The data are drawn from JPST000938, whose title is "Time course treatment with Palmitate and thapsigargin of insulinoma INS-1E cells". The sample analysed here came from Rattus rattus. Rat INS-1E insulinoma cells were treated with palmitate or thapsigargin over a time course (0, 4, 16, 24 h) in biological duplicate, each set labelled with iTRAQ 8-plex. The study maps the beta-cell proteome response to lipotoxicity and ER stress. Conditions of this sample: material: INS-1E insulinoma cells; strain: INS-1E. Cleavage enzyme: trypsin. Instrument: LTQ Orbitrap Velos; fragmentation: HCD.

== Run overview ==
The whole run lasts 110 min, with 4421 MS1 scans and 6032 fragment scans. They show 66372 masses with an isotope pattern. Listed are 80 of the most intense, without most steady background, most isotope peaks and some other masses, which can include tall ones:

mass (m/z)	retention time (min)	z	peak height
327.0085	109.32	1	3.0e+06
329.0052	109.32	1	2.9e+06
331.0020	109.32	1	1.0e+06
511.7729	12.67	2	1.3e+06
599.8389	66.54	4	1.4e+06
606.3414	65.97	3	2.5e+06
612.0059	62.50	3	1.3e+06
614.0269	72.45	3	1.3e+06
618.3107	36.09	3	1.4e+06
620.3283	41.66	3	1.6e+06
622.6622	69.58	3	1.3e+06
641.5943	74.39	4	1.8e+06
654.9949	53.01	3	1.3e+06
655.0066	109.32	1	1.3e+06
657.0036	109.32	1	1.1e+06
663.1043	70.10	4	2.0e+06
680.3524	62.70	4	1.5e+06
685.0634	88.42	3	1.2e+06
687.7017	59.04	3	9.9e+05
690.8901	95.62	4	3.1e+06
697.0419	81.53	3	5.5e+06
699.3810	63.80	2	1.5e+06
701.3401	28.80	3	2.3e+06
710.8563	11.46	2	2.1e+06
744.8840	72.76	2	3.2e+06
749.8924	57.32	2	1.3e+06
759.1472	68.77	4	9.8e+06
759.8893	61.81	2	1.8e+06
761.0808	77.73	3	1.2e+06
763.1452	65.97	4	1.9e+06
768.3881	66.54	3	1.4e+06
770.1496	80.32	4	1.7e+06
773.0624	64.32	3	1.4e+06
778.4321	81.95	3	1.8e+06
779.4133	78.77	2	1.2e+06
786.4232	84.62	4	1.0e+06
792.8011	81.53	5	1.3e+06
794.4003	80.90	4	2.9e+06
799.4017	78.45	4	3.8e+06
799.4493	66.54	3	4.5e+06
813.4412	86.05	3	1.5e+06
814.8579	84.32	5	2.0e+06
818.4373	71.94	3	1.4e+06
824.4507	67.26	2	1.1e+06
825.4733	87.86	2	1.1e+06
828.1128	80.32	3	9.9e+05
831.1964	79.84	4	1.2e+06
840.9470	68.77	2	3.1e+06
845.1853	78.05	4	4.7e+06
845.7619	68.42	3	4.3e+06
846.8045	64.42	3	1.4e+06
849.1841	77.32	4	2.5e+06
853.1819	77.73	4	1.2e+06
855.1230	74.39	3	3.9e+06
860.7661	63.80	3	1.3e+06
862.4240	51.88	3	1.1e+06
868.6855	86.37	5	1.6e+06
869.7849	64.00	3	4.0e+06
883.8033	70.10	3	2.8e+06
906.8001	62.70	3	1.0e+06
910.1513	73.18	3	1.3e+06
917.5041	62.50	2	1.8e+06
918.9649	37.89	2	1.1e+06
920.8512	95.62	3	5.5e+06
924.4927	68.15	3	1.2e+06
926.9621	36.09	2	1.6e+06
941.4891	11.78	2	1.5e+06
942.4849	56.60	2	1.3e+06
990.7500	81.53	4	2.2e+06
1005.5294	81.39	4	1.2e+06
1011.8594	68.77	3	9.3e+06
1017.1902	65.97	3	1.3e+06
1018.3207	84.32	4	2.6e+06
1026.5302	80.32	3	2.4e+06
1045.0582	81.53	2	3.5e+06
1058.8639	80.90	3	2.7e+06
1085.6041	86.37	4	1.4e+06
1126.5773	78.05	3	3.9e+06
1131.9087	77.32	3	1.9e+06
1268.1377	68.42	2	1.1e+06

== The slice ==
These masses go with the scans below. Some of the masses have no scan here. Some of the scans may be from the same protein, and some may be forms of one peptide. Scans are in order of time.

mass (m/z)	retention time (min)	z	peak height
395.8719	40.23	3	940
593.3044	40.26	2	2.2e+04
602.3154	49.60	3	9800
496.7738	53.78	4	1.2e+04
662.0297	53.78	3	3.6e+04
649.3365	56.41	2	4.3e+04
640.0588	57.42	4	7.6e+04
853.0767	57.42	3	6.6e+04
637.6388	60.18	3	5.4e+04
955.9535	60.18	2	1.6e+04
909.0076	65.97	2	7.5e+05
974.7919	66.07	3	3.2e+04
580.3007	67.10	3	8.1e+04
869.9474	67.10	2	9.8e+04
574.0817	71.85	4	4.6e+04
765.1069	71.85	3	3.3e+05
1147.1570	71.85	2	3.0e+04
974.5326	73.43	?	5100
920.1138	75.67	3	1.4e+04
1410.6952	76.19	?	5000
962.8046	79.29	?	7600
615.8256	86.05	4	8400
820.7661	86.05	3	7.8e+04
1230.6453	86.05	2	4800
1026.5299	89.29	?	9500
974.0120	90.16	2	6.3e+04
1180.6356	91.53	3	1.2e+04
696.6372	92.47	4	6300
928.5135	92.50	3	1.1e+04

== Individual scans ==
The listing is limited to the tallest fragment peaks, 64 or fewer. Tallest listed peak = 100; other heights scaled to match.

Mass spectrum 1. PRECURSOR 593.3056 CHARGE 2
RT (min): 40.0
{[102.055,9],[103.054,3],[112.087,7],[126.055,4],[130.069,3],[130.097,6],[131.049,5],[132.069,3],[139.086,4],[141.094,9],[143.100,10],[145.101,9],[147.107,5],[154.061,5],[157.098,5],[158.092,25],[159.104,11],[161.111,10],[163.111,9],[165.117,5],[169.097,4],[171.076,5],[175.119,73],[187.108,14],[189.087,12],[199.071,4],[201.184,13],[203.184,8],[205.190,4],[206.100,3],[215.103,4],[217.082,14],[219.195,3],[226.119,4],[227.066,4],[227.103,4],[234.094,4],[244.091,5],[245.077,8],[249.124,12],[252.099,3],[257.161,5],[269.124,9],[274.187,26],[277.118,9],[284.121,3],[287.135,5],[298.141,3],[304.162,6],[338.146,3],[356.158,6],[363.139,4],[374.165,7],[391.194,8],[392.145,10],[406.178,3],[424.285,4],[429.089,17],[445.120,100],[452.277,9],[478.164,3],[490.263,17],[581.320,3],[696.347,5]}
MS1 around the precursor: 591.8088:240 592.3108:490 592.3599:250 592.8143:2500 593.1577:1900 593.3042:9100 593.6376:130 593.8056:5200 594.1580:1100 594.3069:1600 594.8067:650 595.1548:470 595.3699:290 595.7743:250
What it could be:
  [iTRAQ8plex]-FEDVSER (very strong, 99%)
From: Glutathione synthetase (Gss, P46413, Rattus norvegicus)
Marked peaks:
Imm-E 102.06
Imm-R-NH3 112.09
y(1)-NH3+ 158.09
y(1)+ 175.12
y(2)-NH3+ 287.14
y(2)+ 304.16
y(3)-NH3+ 374.17
y(3)+ 391.19
a(1)+ 424.29
b(1)+ 452.28
y(4)+ 490.26
b(2)+ 581.32
b(3)+ 696.35

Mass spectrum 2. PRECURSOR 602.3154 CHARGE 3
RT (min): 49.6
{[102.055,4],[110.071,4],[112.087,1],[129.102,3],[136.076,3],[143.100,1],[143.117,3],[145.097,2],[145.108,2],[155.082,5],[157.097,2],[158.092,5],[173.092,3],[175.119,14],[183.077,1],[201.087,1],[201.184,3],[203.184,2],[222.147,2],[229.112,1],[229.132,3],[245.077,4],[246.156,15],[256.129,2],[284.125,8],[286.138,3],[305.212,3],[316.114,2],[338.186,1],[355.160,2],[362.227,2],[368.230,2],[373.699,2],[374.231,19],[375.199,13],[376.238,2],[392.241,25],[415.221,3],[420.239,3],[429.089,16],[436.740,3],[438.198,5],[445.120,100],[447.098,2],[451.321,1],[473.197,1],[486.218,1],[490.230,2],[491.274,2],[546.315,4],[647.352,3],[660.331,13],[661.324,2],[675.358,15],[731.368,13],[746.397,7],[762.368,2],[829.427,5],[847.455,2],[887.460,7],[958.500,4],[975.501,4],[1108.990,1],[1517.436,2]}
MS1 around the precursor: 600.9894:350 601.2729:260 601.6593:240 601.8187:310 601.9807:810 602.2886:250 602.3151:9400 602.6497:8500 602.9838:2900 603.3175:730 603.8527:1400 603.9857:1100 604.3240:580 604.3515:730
What it could be:
  [iTRAQ8plex]-SPGEATAGVAGLDEAR (very strong, 99%)
From: Lysine-specific demethylase 4B (Kdm4b, M0RB75, Rattus norvegicus)
Marked peaks:
Imm-E 102.06
Imm-R-NH3 112.09
y(1)-NH3+ 158.09
y(1)+ 175.12
y(2)-NH3+ 229.13
y(2)+ 246.16
int(PGE) 284.13
int(GLD) 286.14
whole tag 305.21
int(DEA) 316.11
int(PGEA) 355.16
y(3)+ 375.20
b(1)+ 392.24
y(4)-NH3+ 473.20
y(4)+ 490.23
b(3)+ 546.32
y(6)+ 660.33
y(6)+ isotope 661.32
b(4)+ 675.36
y(7)+ 731.37
b(5)+ 746.40
b(6)-H2O+ 829.43
b(6)+ 847.46
y(9)+ 887.46
y(10)+ 958.50
b(8)+ 975.50

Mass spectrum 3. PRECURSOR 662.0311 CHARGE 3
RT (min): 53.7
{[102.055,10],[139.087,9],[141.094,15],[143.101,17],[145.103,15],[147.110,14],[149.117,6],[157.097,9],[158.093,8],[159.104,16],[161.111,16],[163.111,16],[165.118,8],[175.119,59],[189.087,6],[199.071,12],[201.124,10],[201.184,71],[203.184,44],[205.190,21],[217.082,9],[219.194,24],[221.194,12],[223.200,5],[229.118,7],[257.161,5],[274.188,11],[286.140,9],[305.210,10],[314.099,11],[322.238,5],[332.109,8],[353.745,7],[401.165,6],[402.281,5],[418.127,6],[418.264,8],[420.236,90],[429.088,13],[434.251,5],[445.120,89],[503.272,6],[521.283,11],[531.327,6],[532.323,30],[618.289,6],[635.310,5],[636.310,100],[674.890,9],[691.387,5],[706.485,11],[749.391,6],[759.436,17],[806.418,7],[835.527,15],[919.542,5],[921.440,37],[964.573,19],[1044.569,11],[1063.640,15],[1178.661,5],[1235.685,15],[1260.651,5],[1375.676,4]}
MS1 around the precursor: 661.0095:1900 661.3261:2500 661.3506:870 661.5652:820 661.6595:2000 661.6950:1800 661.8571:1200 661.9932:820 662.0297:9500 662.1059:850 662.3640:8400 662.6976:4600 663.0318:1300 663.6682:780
What it could be:
  [iTRAQ8plex]-DTDLGDVEEK[iTRAQ8plex]VR (very strong, 99%)
From: Sec1 family domain containing 2 (Scfd2, Q5U2R9, Rattus norvegicus)
Marked peaks:
Imm-E 102.06
y(1)-NH3+ 158.09
y(1)+ 175.12
int(TD-CO) 189.09
int(TD-H2O) 199.07
int(DL-CO) 201.12
int(TD) 217.08
int(DL) 229.12
y(2)-NH3+ 257.16
y(2)+ 274.19
int(DLG) 286.14
whole tag 305.21
y(3)++ 353.75
int(DLGD) 401.17
y(4)++ 418.26
b(1)+ 420.24
b(2)-H2O+ 503.27
b(2)+ 521.28
y(6)++ 532.32
b(3)+ 636.31
y(9)++ 674.89
int(EEK[iTRAQ8plex]) 691.39
y(3)+ 706.49
b(4)+ 749.39
b(5)+ 806.42
y(4)+ 835.53
b(6)+ 921.44
y(5)+ 964.57
y(6)+ 1063.64
y(7)+ 1178.66
y(8)+ 1235.69

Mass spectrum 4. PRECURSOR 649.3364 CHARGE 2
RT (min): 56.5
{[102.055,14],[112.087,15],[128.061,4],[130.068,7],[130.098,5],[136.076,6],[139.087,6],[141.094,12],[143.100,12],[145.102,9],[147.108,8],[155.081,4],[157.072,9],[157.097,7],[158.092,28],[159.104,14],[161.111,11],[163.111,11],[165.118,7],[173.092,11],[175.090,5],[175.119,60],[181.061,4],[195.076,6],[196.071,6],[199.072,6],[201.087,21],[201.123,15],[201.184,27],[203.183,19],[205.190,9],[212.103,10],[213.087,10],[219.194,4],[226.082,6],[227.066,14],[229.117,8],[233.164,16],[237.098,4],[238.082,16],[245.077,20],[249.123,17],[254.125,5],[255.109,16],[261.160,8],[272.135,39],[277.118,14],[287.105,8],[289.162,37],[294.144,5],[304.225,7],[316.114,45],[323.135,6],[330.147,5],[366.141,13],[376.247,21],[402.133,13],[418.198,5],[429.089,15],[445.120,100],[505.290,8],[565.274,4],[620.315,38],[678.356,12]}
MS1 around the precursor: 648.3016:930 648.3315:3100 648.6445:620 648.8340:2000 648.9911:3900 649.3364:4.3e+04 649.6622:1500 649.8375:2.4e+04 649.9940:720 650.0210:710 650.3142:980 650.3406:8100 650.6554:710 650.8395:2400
What it could be:
  [iTRAQ8plex]-AEDLFENR (very strong, 99%)
From: La ribonucleoprotein 4B (Larp4b, A0A8I6AUI4, Rattus norvegicus)
Marked peaks:
Imm-E 102.06
Imm-R-NH3 112.09
y(1)-NH3+ 158.09
y(1)+ 175.12
y(2)-NH3+ 272.14
y(2)+ 289.16
b(1)+ 376.25
y(3)+ 418.20
b(2)+ 505.29
y(4)+ 565.27
b(3)+ 620.32
y(5)+ 678.36

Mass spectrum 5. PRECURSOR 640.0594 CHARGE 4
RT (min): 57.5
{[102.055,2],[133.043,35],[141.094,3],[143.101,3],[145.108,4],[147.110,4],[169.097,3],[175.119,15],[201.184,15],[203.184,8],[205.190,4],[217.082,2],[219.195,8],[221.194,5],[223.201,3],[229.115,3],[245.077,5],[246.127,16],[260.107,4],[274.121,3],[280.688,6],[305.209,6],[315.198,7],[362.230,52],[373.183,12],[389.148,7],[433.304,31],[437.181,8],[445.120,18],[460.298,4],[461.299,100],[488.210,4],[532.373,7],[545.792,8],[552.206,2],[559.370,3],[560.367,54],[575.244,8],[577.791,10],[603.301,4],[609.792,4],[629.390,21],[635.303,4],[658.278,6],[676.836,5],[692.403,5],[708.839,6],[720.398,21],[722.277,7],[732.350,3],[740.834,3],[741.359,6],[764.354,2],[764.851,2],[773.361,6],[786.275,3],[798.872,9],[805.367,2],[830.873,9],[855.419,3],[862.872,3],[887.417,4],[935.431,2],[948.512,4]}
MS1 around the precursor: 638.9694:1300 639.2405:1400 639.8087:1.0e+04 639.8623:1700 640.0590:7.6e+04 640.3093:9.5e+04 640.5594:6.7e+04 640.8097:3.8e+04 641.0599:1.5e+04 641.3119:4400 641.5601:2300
What it could be:
  [iTRAQ8plex]-GVVC[Carbamidomethyl]IDEFDK[iTRAQ8plex]M[Oxidation]SDM[Oxidation]DR (very strong, 99%)
From: DNA replication licensing factor MCM3 (Mcm3, D3ZFP4, Rattus norvegicus)
Marked peaks:
Imm-E 102.06
Imm-C(cam) 133.04
y(1)+ 175.12
int(DE-CO) 217.08
int(ID) 229.12
int(DE) 245.08
int(C[Carbamidomethyl]I-CO) 246.13
int(VC[Carbamidomethyl]) 260.11
int(C[Carbamidomethyl]I) 274.12
whole tag 305.21
b(1)+ 362.23
y(3)-CH4SO+ 373.18
int(C[Carbamidomethyl]ID) 389.15
a(2)+ 433.30
y(3)+ 437.18
b(2)+ 461.30
y(4)-CH4SO+ 488.21
a(3)+ 532.37
y(4)+ 552.21
b(3)+ 560.37
y(5)-CH4SO+ 575.24
y(7)-CH4SO++ 577.79
y(7)++ 609.79
a(4)+ 692.40
y(9)-CH4SO++ 708.84
b(4)+ 720.40
y(6)-CH4SO+ 722.28
y(9)++ 740.83
y(10)-CH4SO++ 773.36
y(6)+ 786.28
y(10)++ 805.37
y(11)-CH4SO++ 830.87
y(11)++ 862.87
b(6)+ 948.51

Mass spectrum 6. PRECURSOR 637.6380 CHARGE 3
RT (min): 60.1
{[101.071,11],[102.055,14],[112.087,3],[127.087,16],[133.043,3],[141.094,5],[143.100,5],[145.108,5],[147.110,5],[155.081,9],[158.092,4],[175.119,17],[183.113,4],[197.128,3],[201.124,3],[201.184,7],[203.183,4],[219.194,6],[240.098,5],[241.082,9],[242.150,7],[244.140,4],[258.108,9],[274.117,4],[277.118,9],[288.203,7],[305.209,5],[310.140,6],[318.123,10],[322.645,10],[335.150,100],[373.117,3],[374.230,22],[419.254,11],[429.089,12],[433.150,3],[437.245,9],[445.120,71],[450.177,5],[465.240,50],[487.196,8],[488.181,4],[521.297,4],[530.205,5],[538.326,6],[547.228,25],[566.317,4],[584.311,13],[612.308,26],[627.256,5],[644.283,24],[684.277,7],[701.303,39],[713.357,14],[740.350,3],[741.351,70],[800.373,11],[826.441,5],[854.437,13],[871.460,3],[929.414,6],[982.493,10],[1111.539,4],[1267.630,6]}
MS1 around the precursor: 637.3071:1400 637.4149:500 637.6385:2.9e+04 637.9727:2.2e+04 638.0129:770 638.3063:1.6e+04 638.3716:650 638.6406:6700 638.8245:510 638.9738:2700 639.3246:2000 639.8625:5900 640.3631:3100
What it could be:
  [iTRAQ8plex]-C[Carbamidomethyl]FELQEVGPPDC[Carbamidomethyl]R (very strong, 99%)
From: Autotaxin (Enpp2, Q64610, Rattus norvegicus)
Marked peaks:
Imm-Q 101.07
Imm-E 102.06
Imm-R-NH3 112.09
int(GP-CO) 127.09
Imm-C(cam) 133.04
int(GP) 155.08
y(1)-NH3+ 158.09
y(1)+ 175.12
int(QE-H2O) 240.10
int(LQ) 242.15
int(QE) 258.11
y(4)++ 274.12
int(FE) 277.12
whole tag 305.21
int(PPD) 310.14
y(2)-NH3+ 318.12
y(5)++ 322.65
y(2)+ 335.15
int(PDC[Carbamidomethyl]) 373.12
y(3)-NH3+ 433.15
a(1)+ 437.25
y(3)+ 450.18
b(1)+ 465.24
y(4)-NH3+ 530.21
y(4)+ 547.23
a(2)+ 584.31
b(2)+ 612.31
y(5)-NH3+ 627.26
y(5)+ 644.28
y(6)-NH3+ 684.28
y(6)+ 701.30
a(3)+ 713.36
b(3)+ 741.35
y(7)+ 800.37
a(4)+ 826.44
b(4)+ 854.44
y(8)+ 929.41
b(5)+ 982.49
b(6)+ 1111.54
b(8)+ 1267.63

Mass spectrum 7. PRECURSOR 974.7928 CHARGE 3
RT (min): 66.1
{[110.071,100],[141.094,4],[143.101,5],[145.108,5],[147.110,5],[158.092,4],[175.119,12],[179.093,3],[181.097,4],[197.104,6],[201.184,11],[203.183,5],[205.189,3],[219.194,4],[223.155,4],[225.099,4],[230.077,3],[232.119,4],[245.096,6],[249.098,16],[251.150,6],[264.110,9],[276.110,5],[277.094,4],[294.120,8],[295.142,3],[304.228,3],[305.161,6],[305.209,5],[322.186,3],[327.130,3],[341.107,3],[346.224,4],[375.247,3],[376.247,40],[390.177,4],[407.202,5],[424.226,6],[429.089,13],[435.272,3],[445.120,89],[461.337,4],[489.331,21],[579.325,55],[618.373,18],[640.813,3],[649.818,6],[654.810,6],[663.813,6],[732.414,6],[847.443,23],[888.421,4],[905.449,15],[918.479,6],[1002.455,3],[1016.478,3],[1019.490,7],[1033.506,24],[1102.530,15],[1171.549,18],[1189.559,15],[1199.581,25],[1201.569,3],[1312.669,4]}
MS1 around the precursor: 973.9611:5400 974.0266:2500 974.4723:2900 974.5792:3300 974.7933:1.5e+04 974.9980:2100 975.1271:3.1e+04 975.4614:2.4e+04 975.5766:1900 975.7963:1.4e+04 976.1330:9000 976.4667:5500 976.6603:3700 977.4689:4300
What it could be: not identified

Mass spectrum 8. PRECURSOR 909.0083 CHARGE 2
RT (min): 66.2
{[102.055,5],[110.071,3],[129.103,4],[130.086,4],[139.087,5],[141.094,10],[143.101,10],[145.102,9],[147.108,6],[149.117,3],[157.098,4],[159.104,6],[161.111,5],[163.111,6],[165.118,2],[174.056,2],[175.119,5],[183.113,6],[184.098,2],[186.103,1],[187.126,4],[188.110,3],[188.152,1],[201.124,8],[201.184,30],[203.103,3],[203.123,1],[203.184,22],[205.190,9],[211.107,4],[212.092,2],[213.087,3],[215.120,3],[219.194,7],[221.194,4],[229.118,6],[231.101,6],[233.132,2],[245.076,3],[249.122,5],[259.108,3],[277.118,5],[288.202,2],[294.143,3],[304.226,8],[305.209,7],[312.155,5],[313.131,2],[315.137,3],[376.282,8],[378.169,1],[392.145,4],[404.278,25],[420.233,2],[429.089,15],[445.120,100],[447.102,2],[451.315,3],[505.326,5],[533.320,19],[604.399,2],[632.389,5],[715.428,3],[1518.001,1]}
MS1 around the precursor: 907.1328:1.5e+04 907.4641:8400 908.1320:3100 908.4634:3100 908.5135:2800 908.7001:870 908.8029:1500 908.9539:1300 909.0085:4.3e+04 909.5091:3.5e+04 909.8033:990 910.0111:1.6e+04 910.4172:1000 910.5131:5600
What it could be: no confident match

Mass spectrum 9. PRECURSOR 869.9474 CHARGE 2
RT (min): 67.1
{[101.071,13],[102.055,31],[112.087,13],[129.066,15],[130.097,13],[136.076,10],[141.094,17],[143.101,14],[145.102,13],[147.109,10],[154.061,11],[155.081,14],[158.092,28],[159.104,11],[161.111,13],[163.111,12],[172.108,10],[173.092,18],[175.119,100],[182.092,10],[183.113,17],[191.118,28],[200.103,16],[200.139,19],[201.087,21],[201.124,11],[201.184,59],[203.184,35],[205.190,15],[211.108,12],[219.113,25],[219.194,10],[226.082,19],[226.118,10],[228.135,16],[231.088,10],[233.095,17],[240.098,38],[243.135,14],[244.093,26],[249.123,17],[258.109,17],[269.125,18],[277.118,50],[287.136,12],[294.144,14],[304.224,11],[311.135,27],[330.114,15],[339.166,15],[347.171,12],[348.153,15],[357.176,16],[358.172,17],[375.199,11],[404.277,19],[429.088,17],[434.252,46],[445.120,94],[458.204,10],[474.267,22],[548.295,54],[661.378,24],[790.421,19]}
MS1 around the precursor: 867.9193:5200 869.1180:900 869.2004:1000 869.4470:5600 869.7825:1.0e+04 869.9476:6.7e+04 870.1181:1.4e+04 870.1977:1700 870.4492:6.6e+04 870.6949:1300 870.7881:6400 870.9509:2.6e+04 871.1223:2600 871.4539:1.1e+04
What it could be:
  [iTRAQ8plex]-ENLEQAFEVAER (very strong, 99%)
From: Microtubule-actin cross-linking factor 1 (Macf1, D3ZHV2, Rattus norvegicus)
Marked peaks:
Imm-Q 101.07
Imm-E 102.06
Imm-R-NH3 112.09
y(1)-NH3+ 158.09
y(1)+ 175.12
y(2)-NH3+ 287.14
int(NLE-H2O) 339.17
int(QAF) 347.17
int(AFE) 348.15
int(NLE) 357.18
y(3)-NH3+ 358.17
y(3)+ 375.20
b(1)+ 434.25
y(4)+ 474.27
b(2)+ 548.30
b(3)+ 661.38
b(4)+ 790.42

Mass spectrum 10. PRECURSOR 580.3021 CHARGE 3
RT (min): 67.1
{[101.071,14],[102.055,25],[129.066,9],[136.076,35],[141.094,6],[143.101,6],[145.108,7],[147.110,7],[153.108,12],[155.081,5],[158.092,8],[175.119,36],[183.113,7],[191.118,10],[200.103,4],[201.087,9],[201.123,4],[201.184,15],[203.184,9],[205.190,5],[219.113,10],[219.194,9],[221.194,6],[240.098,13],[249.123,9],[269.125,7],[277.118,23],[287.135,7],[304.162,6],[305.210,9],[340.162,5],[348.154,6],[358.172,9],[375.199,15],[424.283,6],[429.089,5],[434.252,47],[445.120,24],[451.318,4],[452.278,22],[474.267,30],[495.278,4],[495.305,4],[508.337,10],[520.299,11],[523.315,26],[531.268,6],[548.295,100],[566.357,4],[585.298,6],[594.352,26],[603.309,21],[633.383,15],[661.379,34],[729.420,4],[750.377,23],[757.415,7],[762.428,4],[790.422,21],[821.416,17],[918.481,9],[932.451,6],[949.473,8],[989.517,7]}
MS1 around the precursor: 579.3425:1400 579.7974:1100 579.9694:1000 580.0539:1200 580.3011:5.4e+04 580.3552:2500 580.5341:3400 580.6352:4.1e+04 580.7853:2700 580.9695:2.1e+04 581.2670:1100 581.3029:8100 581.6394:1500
The same neutral mass as scan 9, at another charge and at about the same time. Recurring here: that scan's b(1)+, b(2)+, b(3)+, b(4)+, y(1)+, y(3)+ and y(4)+.
What it could be:
  [iTRAQ8plex]-ENLEQAFEVAER (very strong, 99%)
From: Microtubule-actin cross-linking factor 1 (Macf1, D3ZHV2, Rattus norvegicus)
Marked peaks:
Imm-Q 101.07
Imm-E 102.06
y(1)-NH3+ 158.09
y(1)+ 175.12
int(AF-CO) 191.12
int(QA) 200.10
int(AE) 201.09
int(AF) 219.11
int(FE-CO) 249.12
int(FE) 277.12
y(2)-NH3+ 287.14
y(2)+ 304.16
whole tag 305.21
int(AFE) 348.15
y(3)-NH3+ 358.17
y(3)+ 375.20
b(1)+ 434.25
y(4)+ 474.27
a(2)+ 520.30
b(2)-NH3+ 531.27
b(2)+ 548.30
y(5)-H2O+ 585.30
y(5)+ 603.31
a(3)+ 633.38
b(3)+ 661.38
y(6)+ 750.38
a(4)+ 762.43
b(4)+ 790.42
y(7)+ 821.42
b(5)+ 918.48
y(8)-NH3+ 932.45
y(8)+ 949.47
b(6)+ 989.52

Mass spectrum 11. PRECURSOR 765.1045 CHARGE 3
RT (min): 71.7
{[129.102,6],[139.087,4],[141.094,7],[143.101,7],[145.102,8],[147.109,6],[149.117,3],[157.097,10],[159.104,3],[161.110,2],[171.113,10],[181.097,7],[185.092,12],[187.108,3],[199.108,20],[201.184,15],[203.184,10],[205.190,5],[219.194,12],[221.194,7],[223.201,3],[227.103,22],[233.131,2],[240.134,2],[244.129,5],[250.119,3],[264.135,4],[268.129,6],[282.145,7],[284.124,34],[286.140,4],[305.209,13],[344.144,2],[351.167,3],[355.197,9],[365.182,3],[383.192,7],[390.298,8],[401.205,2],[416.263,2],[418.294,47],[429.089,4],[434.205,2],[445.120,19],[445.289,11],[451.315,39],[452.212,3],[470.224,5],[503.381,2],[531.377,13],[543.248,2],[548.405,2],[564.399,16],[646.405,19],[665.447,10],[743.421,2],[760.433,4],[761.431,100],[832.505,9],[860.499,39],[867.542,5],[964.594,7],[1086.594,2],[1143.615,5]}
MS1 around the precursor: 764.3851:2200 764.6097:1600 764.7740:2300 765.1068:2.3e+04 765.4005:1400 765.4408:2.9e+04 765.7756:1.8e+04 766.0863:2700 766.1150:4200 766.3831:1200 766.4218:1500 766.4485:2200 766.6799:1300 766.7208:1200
What it could be:
  [iTRAQ8plex]-ILDDVPEGVSPTTTLK[iTRAQ8plex] (very strong, 99%)
From: Protein RRP5 homolog (Pdcd11, D3ZNI3, Rattus norvegicus)
Marked peaks:
int(GV-CO) 129.10
int(GV) 157.10
int(PT-CO) 171.11
int(PT-H2O) 181.10
int(SP) 185.09
int(VS) 187.11
int(PT) 199.11
int(PE) 227.10
int(GVS) 244.13
int(EGV-H2O) 268.13
int(PEG) 284.12
int(EGV) 286.14
whole tag 305.21
int(LDD) 344.14
int(VPEG) 383.19
a(1)+ 390.30
int(PTTT) 401.21
b(1)+ 418.29
y(1)+ 451.32
int(PEGVS) 470.22
a(2)+ 503.38
b(2)+ 531.38
y(2)+ 564.40
b(3)+ 646.41
y(3)+ 665.45
b(4)-H2O+ 743.42
b(4)+ 761.43
a(5)+ 832.51
b(5)+ 860.50
y(5)+ 867.54
y(6)+ 964.59
b(7)+ 1086.59
b(8)+ 1143.62

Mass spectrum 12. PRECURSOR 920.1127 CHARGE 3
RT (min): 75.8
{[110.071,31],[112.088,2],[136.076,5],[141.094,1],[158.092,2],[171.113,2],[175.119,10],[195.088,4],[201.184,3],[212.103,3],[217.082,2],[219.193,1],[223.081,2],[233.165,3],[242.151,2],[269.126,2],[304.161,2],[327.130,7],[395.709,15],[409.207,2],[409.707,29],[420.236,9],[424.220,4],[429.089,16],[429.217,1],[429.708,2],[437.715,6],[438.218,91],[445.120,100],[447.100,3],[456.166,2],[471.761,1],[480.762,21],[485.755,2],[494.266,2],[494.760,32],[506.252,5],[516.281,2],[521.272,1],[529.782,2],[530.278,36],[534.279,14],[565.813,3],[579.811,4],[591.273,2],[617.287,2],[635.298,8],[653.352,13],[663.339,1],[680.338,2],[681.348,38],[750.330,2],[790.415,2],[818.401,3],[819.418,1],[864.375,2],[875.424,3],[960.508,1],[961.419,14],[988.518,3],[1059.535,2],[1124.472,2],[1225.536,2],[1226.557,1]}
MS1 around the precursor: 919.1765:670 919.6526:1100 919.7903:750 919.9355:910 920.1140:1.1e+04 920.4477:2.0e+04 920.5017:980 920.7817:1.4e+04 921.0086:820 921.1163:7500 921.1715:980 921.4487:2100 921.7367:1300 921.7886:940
What it could be:
  [iTRAQ8plex]-DNFHGLAVFLDTYPNDETTER (very strong, 99%)
From: Lman2 protein (Lman2, B0BNG3, Rattus norvegicus)
Marked peaks:
Imm-H 110.07
Imm-R-NH3 112.09
Imm-Y 136.08
y(1)-NH3+ 158.09
int(GL) 171.11
y(1)+ 175.12
int(HG) 195.09
int(PN) 212.10
int(DT) 217.08
int(GLA) 242.15
y(2)+ 304.16
int(PND) 327.13
b(4)++ 409.71
b(1)+ 420.24
b(5)-H2O++ 429.22
b(5)-NH3++ 429.71
b(5)++ 438.22
int(PNDE) 456.17
b(6)-H2O++ 485.76
b(6)++ 494.76
y(4)+ 506.25
b(2)-H2O+ 516.28
b(7)-H2O++ 521.27
b(7)++ 530.28
b(2)+ 534.28
b(8)++ 579.81
y(5)-H2O+ 617.29
y(5)+ 635.30
b(9)++ 653.35
b(3)-H2O+ 663.34
b(3)+ 681.35
y(6)+ 750.33
a(4)+ 790.42
b(4)+ 818.40
b(4)+ isotope 819.42
y(7)+ 864.38
b(5)+ 875.42
a(6)+ 960.51
y(8)+ 961.42
b(6)+ 988.52
b(7)+ 1059.54
y(9)+ 1124.47
y(10)+ 1225.54
y(10)+ isotope 1226.56

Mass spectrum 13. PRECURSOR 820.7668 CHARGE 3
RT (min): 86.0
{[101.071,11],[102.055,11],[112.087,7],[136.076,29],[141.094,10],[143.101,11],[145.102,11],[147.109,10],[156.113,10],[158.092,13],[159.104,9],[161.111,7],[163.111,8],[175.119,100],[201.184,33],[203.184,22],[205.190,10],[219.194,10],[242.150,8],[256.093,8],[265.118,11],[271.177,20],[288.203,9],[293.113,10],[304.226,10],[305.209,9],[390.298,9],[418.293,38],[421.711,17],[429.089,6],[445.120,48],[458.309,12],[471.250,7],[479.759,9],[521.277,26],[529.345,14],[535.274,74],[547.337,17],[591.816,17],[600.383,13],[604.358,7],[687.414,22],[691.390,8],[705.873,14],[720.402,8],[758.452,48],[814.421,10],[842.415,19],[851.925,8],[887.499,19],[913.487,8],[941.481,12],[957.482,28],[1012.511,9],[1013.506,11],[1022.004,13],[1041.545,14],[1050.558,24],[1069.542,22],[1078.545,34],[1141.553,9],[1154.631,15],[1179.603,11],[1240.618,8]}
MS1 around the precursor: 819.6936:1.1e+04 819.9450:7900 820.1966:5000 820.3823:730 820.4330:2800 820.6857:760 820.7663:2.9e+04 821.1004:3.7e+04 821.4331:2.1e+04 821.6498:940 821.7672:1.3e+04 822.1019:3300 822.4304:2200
What it could be:
  [iTRAQ8plex]-LEGSEVQLVEYEASAAGLIR and a sodium ion in place of a proton (+21.982 Da), position not fixed by the fragments (strong, 90%)
From: Dipeptidyl peptidase 3 (Dpp3, O55096, Rattus norvegicus)
Marked peaks:
Imm-Q 101.07
Imm-E 102.06
Imm-R-NH3 112.09
Imm-Y 136.08
y(1)-NH3+ 158.09
y(1)+ 175.12
int(QL) 242.15
int(EY-CO) 265.12
y(2)-NH3+ 271.18
y(2)+ 288.20
int(EY) 293.11
whole tag 305.21
a(1)+ 390.30
b(1)+ 418.29
y(4)+ 458.31
y(5)+ 529.35
b(2)+ 547.34
y(6)+ 600.38
b(3)+ 604.36
y(7)+ 687.41
b(4)+ 691.39
y(8)+ 758.45
a(5)+ 814.42
b(5)+ 842.42
y(9)+ 887.50
a(6)+ 913.49
b(6)+ 941.48
y(18)++ 957.48
y(19)++ 1022.00
a(7)+ 1041.55
y(10)+ 1050.56
b(7)+ 1069.54
y(11)+ 1179.60

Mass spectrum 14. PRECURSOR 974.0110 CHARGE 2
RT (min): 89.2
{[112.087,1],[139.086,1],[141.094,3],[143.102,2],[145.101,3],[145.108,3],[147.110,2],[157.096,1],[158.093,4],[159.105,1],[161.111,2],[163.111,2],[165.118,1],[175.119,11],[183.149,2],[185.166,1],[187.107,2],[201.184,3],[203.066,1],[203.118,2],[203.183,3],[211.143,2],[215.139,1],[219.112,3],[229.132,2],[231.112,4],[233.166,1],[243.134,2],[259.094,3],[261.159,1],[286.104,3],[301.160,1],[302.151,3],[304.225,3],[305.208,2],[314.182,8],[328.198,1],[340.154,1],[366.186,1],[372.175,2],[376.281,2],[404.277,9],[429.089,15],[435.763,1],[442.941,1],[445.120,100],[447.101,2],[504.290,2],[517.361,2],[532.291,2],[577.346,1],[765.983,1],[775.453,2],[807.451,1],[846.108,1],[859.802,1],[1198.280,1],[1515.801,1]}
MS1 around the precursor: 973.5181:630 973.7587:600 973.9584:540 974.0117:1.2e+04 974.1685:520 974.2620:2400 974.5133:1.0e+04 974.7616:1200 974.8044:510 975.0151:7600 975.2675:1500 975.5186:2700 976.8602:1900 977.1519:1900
What it could be: no peptide assigned

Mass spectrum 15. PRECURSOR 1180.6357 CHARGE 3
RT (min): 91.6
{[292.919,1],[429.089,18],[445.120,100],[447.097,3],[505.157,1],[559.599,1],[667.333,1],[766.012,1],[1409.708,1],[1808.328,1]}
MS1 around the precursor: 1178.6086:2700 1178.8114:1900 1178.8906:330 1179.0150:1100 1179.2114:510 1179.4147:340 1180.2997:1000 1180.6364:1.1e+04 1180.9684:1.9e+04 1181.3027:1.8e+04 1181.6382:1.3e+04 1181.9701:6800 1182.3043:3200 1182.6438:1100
What it could be: none found

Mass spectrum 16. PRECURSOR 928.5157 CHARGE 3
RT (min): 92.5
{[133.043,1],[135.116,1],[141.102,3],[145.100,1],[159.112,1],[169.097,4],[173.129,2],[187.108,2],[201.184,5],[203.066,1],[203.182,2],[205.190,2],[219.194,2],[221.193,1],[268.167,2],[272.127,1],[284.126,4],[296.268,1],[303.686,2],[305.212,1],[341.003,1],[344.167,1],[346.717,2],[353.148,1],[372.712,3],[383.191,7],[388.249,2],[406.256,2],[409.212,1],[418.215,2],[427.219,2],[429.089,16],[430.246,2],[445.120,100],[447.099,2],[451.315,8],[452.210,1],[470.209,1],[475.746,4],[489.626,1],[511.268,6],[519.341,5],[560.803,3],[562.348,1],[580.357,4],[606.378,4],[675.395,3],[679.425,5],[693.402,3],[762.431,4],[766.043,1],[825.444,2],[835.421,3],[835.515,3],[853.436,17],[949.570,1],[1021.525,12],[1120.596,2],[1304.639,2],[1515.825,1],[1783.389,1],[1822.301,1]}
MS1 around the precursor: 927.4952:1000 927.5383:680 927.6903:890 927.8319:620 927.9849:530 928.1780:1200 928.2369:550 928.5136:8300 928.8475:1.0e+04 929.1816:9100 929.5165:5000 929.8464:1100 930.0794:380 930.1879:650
What it could be:
  [iTRAQ8plex]-TLSSC[Carbamidomethyl]PAVDSVVSLLDGVVEK[iTRAQ8plex] (very strong, 99%)
From: E3 ubiquitin-protein transferase MAEA (Maea, Q5RKJ1, Rattus norvegicus)
Marked peaks:
Imm-C(cam) 133.04
int(PAV) 268.17
int(DGV) 272.13
whole tag 305.21
int(PAVD) 383.19
b(1)+ 406.26
y(1)+ 451.32
b(2)+ 519.34
y(2)-H2O+ 562.35
y(2)+ 580.36
b(3)+ 606.38
b(4)-H2O+ 675.40
y(3)+ 679.43
b(4)+ 693.40
a(5)+ 825.44
b(5)-H2O+ 835.42
y(5)+ 835.52
b(5)+ 853.44
b(7)+ 1021.53
b(8)+ 1120.60
b(10)-H2O+ 1304.64

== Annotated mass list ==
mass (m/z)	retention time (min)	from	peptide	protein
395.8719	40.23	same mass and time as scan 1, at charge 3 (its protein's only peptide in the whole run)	[iTRAQ8plex]-FEDVSER	Gss (rests on one peptide)
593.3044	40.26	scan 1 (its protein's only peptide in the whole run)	[iTRAQ8plex]-FEDVSER	Gss (rests on one peptide)
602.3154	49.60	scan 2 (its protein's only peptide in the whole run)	[iTRAQ8plex]-SPGEATAGVAGLDEAR	Kdm4b (rests on one peptide)
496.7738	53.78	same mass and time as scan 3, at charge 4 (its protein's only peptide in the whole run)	[iTRAQ8plex]-DTDLGDVEEK[iTRAQ8plex]VR	Scfd2 (rests on one peptide)
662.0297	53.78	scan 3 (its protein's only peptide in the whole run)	[iTRAQ8plex]-DTDLGDVEEK[iTRAQ8plex]VR	Scfd2 (rests on one peptide)
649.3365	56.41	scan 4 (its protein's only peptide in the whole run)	[iTRAQ8plex]-AEDLFENR	Larp4b (rests on one peptide)
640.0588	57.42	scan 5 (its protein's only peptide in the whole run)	[iTRAQ8plex]-GVVC[Carbamidomethyl]IDEFDK[iTRAQ8plex]M[Oxidation]SDM[Oxidation]DR	Mcm3 (rests on one peptide)
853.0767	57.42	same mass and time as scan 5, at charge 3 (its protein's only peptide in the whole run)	[iTRAQ8plex]-GVVC[Carbamidomethyl]IDEFDK[iTRAQ8plex]M[Oxidation]SDM[Oxidation]DR	Mcm3 (rests on one peptide)
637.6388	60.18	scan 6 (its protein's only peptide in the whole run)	[iTRAQ8plex]-C[Carbamidomethyl]FELQEVGPPDC[Carbamidomethyl]R	Enpp2 (rests on one peptide)
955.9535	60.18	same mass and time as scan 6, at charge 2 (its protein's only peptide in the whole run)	[iTRAQ8plex]-C[Carbamidomethyl]FELQEVGPPDC[Carbamidomethyl]R	Enpp2 (rests on one peptide)
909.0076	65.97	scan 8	not assigned	-
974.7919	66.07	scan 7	not assigned	-
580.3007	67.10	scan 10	[iTRAQ8plex]-ENLEQAFEVAER	Macf1
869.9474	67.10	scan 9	[iTRAQ8plex]-ENLEQAFEVAER	Macf1
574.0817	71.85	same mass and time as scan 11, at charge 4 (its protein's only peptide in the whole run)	[iTRAQ8plex]-ILDDVPEGVSPTTTLK[iTRAQ8plex]	Pdcd11 (rests on one peptide)
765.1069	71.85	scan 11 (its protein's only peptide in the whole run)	[iTRAQ8plex]-ILDDVPEGVSPTTTLK[iTRAQ8plex]	Pdcd11 (rests on one peptide)
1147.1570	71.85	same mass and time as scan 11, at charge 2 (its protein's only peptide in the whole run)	[iTRAQ8plex]-ILDDVPEGVSPTTTLK[iTRAQ8plex]	Pdcd11 (rests on one peptide)
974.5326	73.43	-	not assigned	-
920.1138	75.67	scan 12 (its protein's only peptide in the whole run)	[iTRAQ8plex]-DNFHGLAVFLDTYPNDETTER	Lman2 (rests on one peptide)
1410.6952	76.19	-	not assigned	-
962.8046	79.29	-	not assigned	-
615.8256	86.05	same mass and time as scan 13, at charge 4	[iTRAQ8plex]-LEGSEVQLVEYEASAAGLIR, carrying a sodium ion in place of a proton (+21.982 Da) at an undetermined site	Dpp3
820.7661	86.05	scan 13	[iTRAQ8plex]-LEGSEVQLVEYEASAAGLIR plus a sodium ion in place of a proton (+21.982 Da), site not determined	Dpp3
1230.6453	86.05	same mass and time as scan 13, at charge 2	[iTRAQ8plex]-LEGSEVQLVEYEASAAGLIR + a sodium ion in place of a proton (+21.982 Da) (site open)	Dpp3
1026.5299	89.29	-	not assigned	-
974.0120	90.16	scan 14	not assigned	-
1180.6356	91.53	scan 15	not assigned	-
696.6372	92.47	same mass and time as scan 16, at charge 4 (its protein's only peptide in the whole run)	[iTRAQ8plex]-TLSSC[Carbamidomethyl]PAVDSVVSLLDGVVEK[iTRAQ8plex]	Maea (rests on one peptide)
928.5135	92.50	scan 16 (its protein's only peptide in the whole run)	[iTRAQ8plex]-TLSSC[Carbamidomethyl]PAVDSVVSLLDGVVEK[iTRAQ8plex]	Maea (rests on one peptide)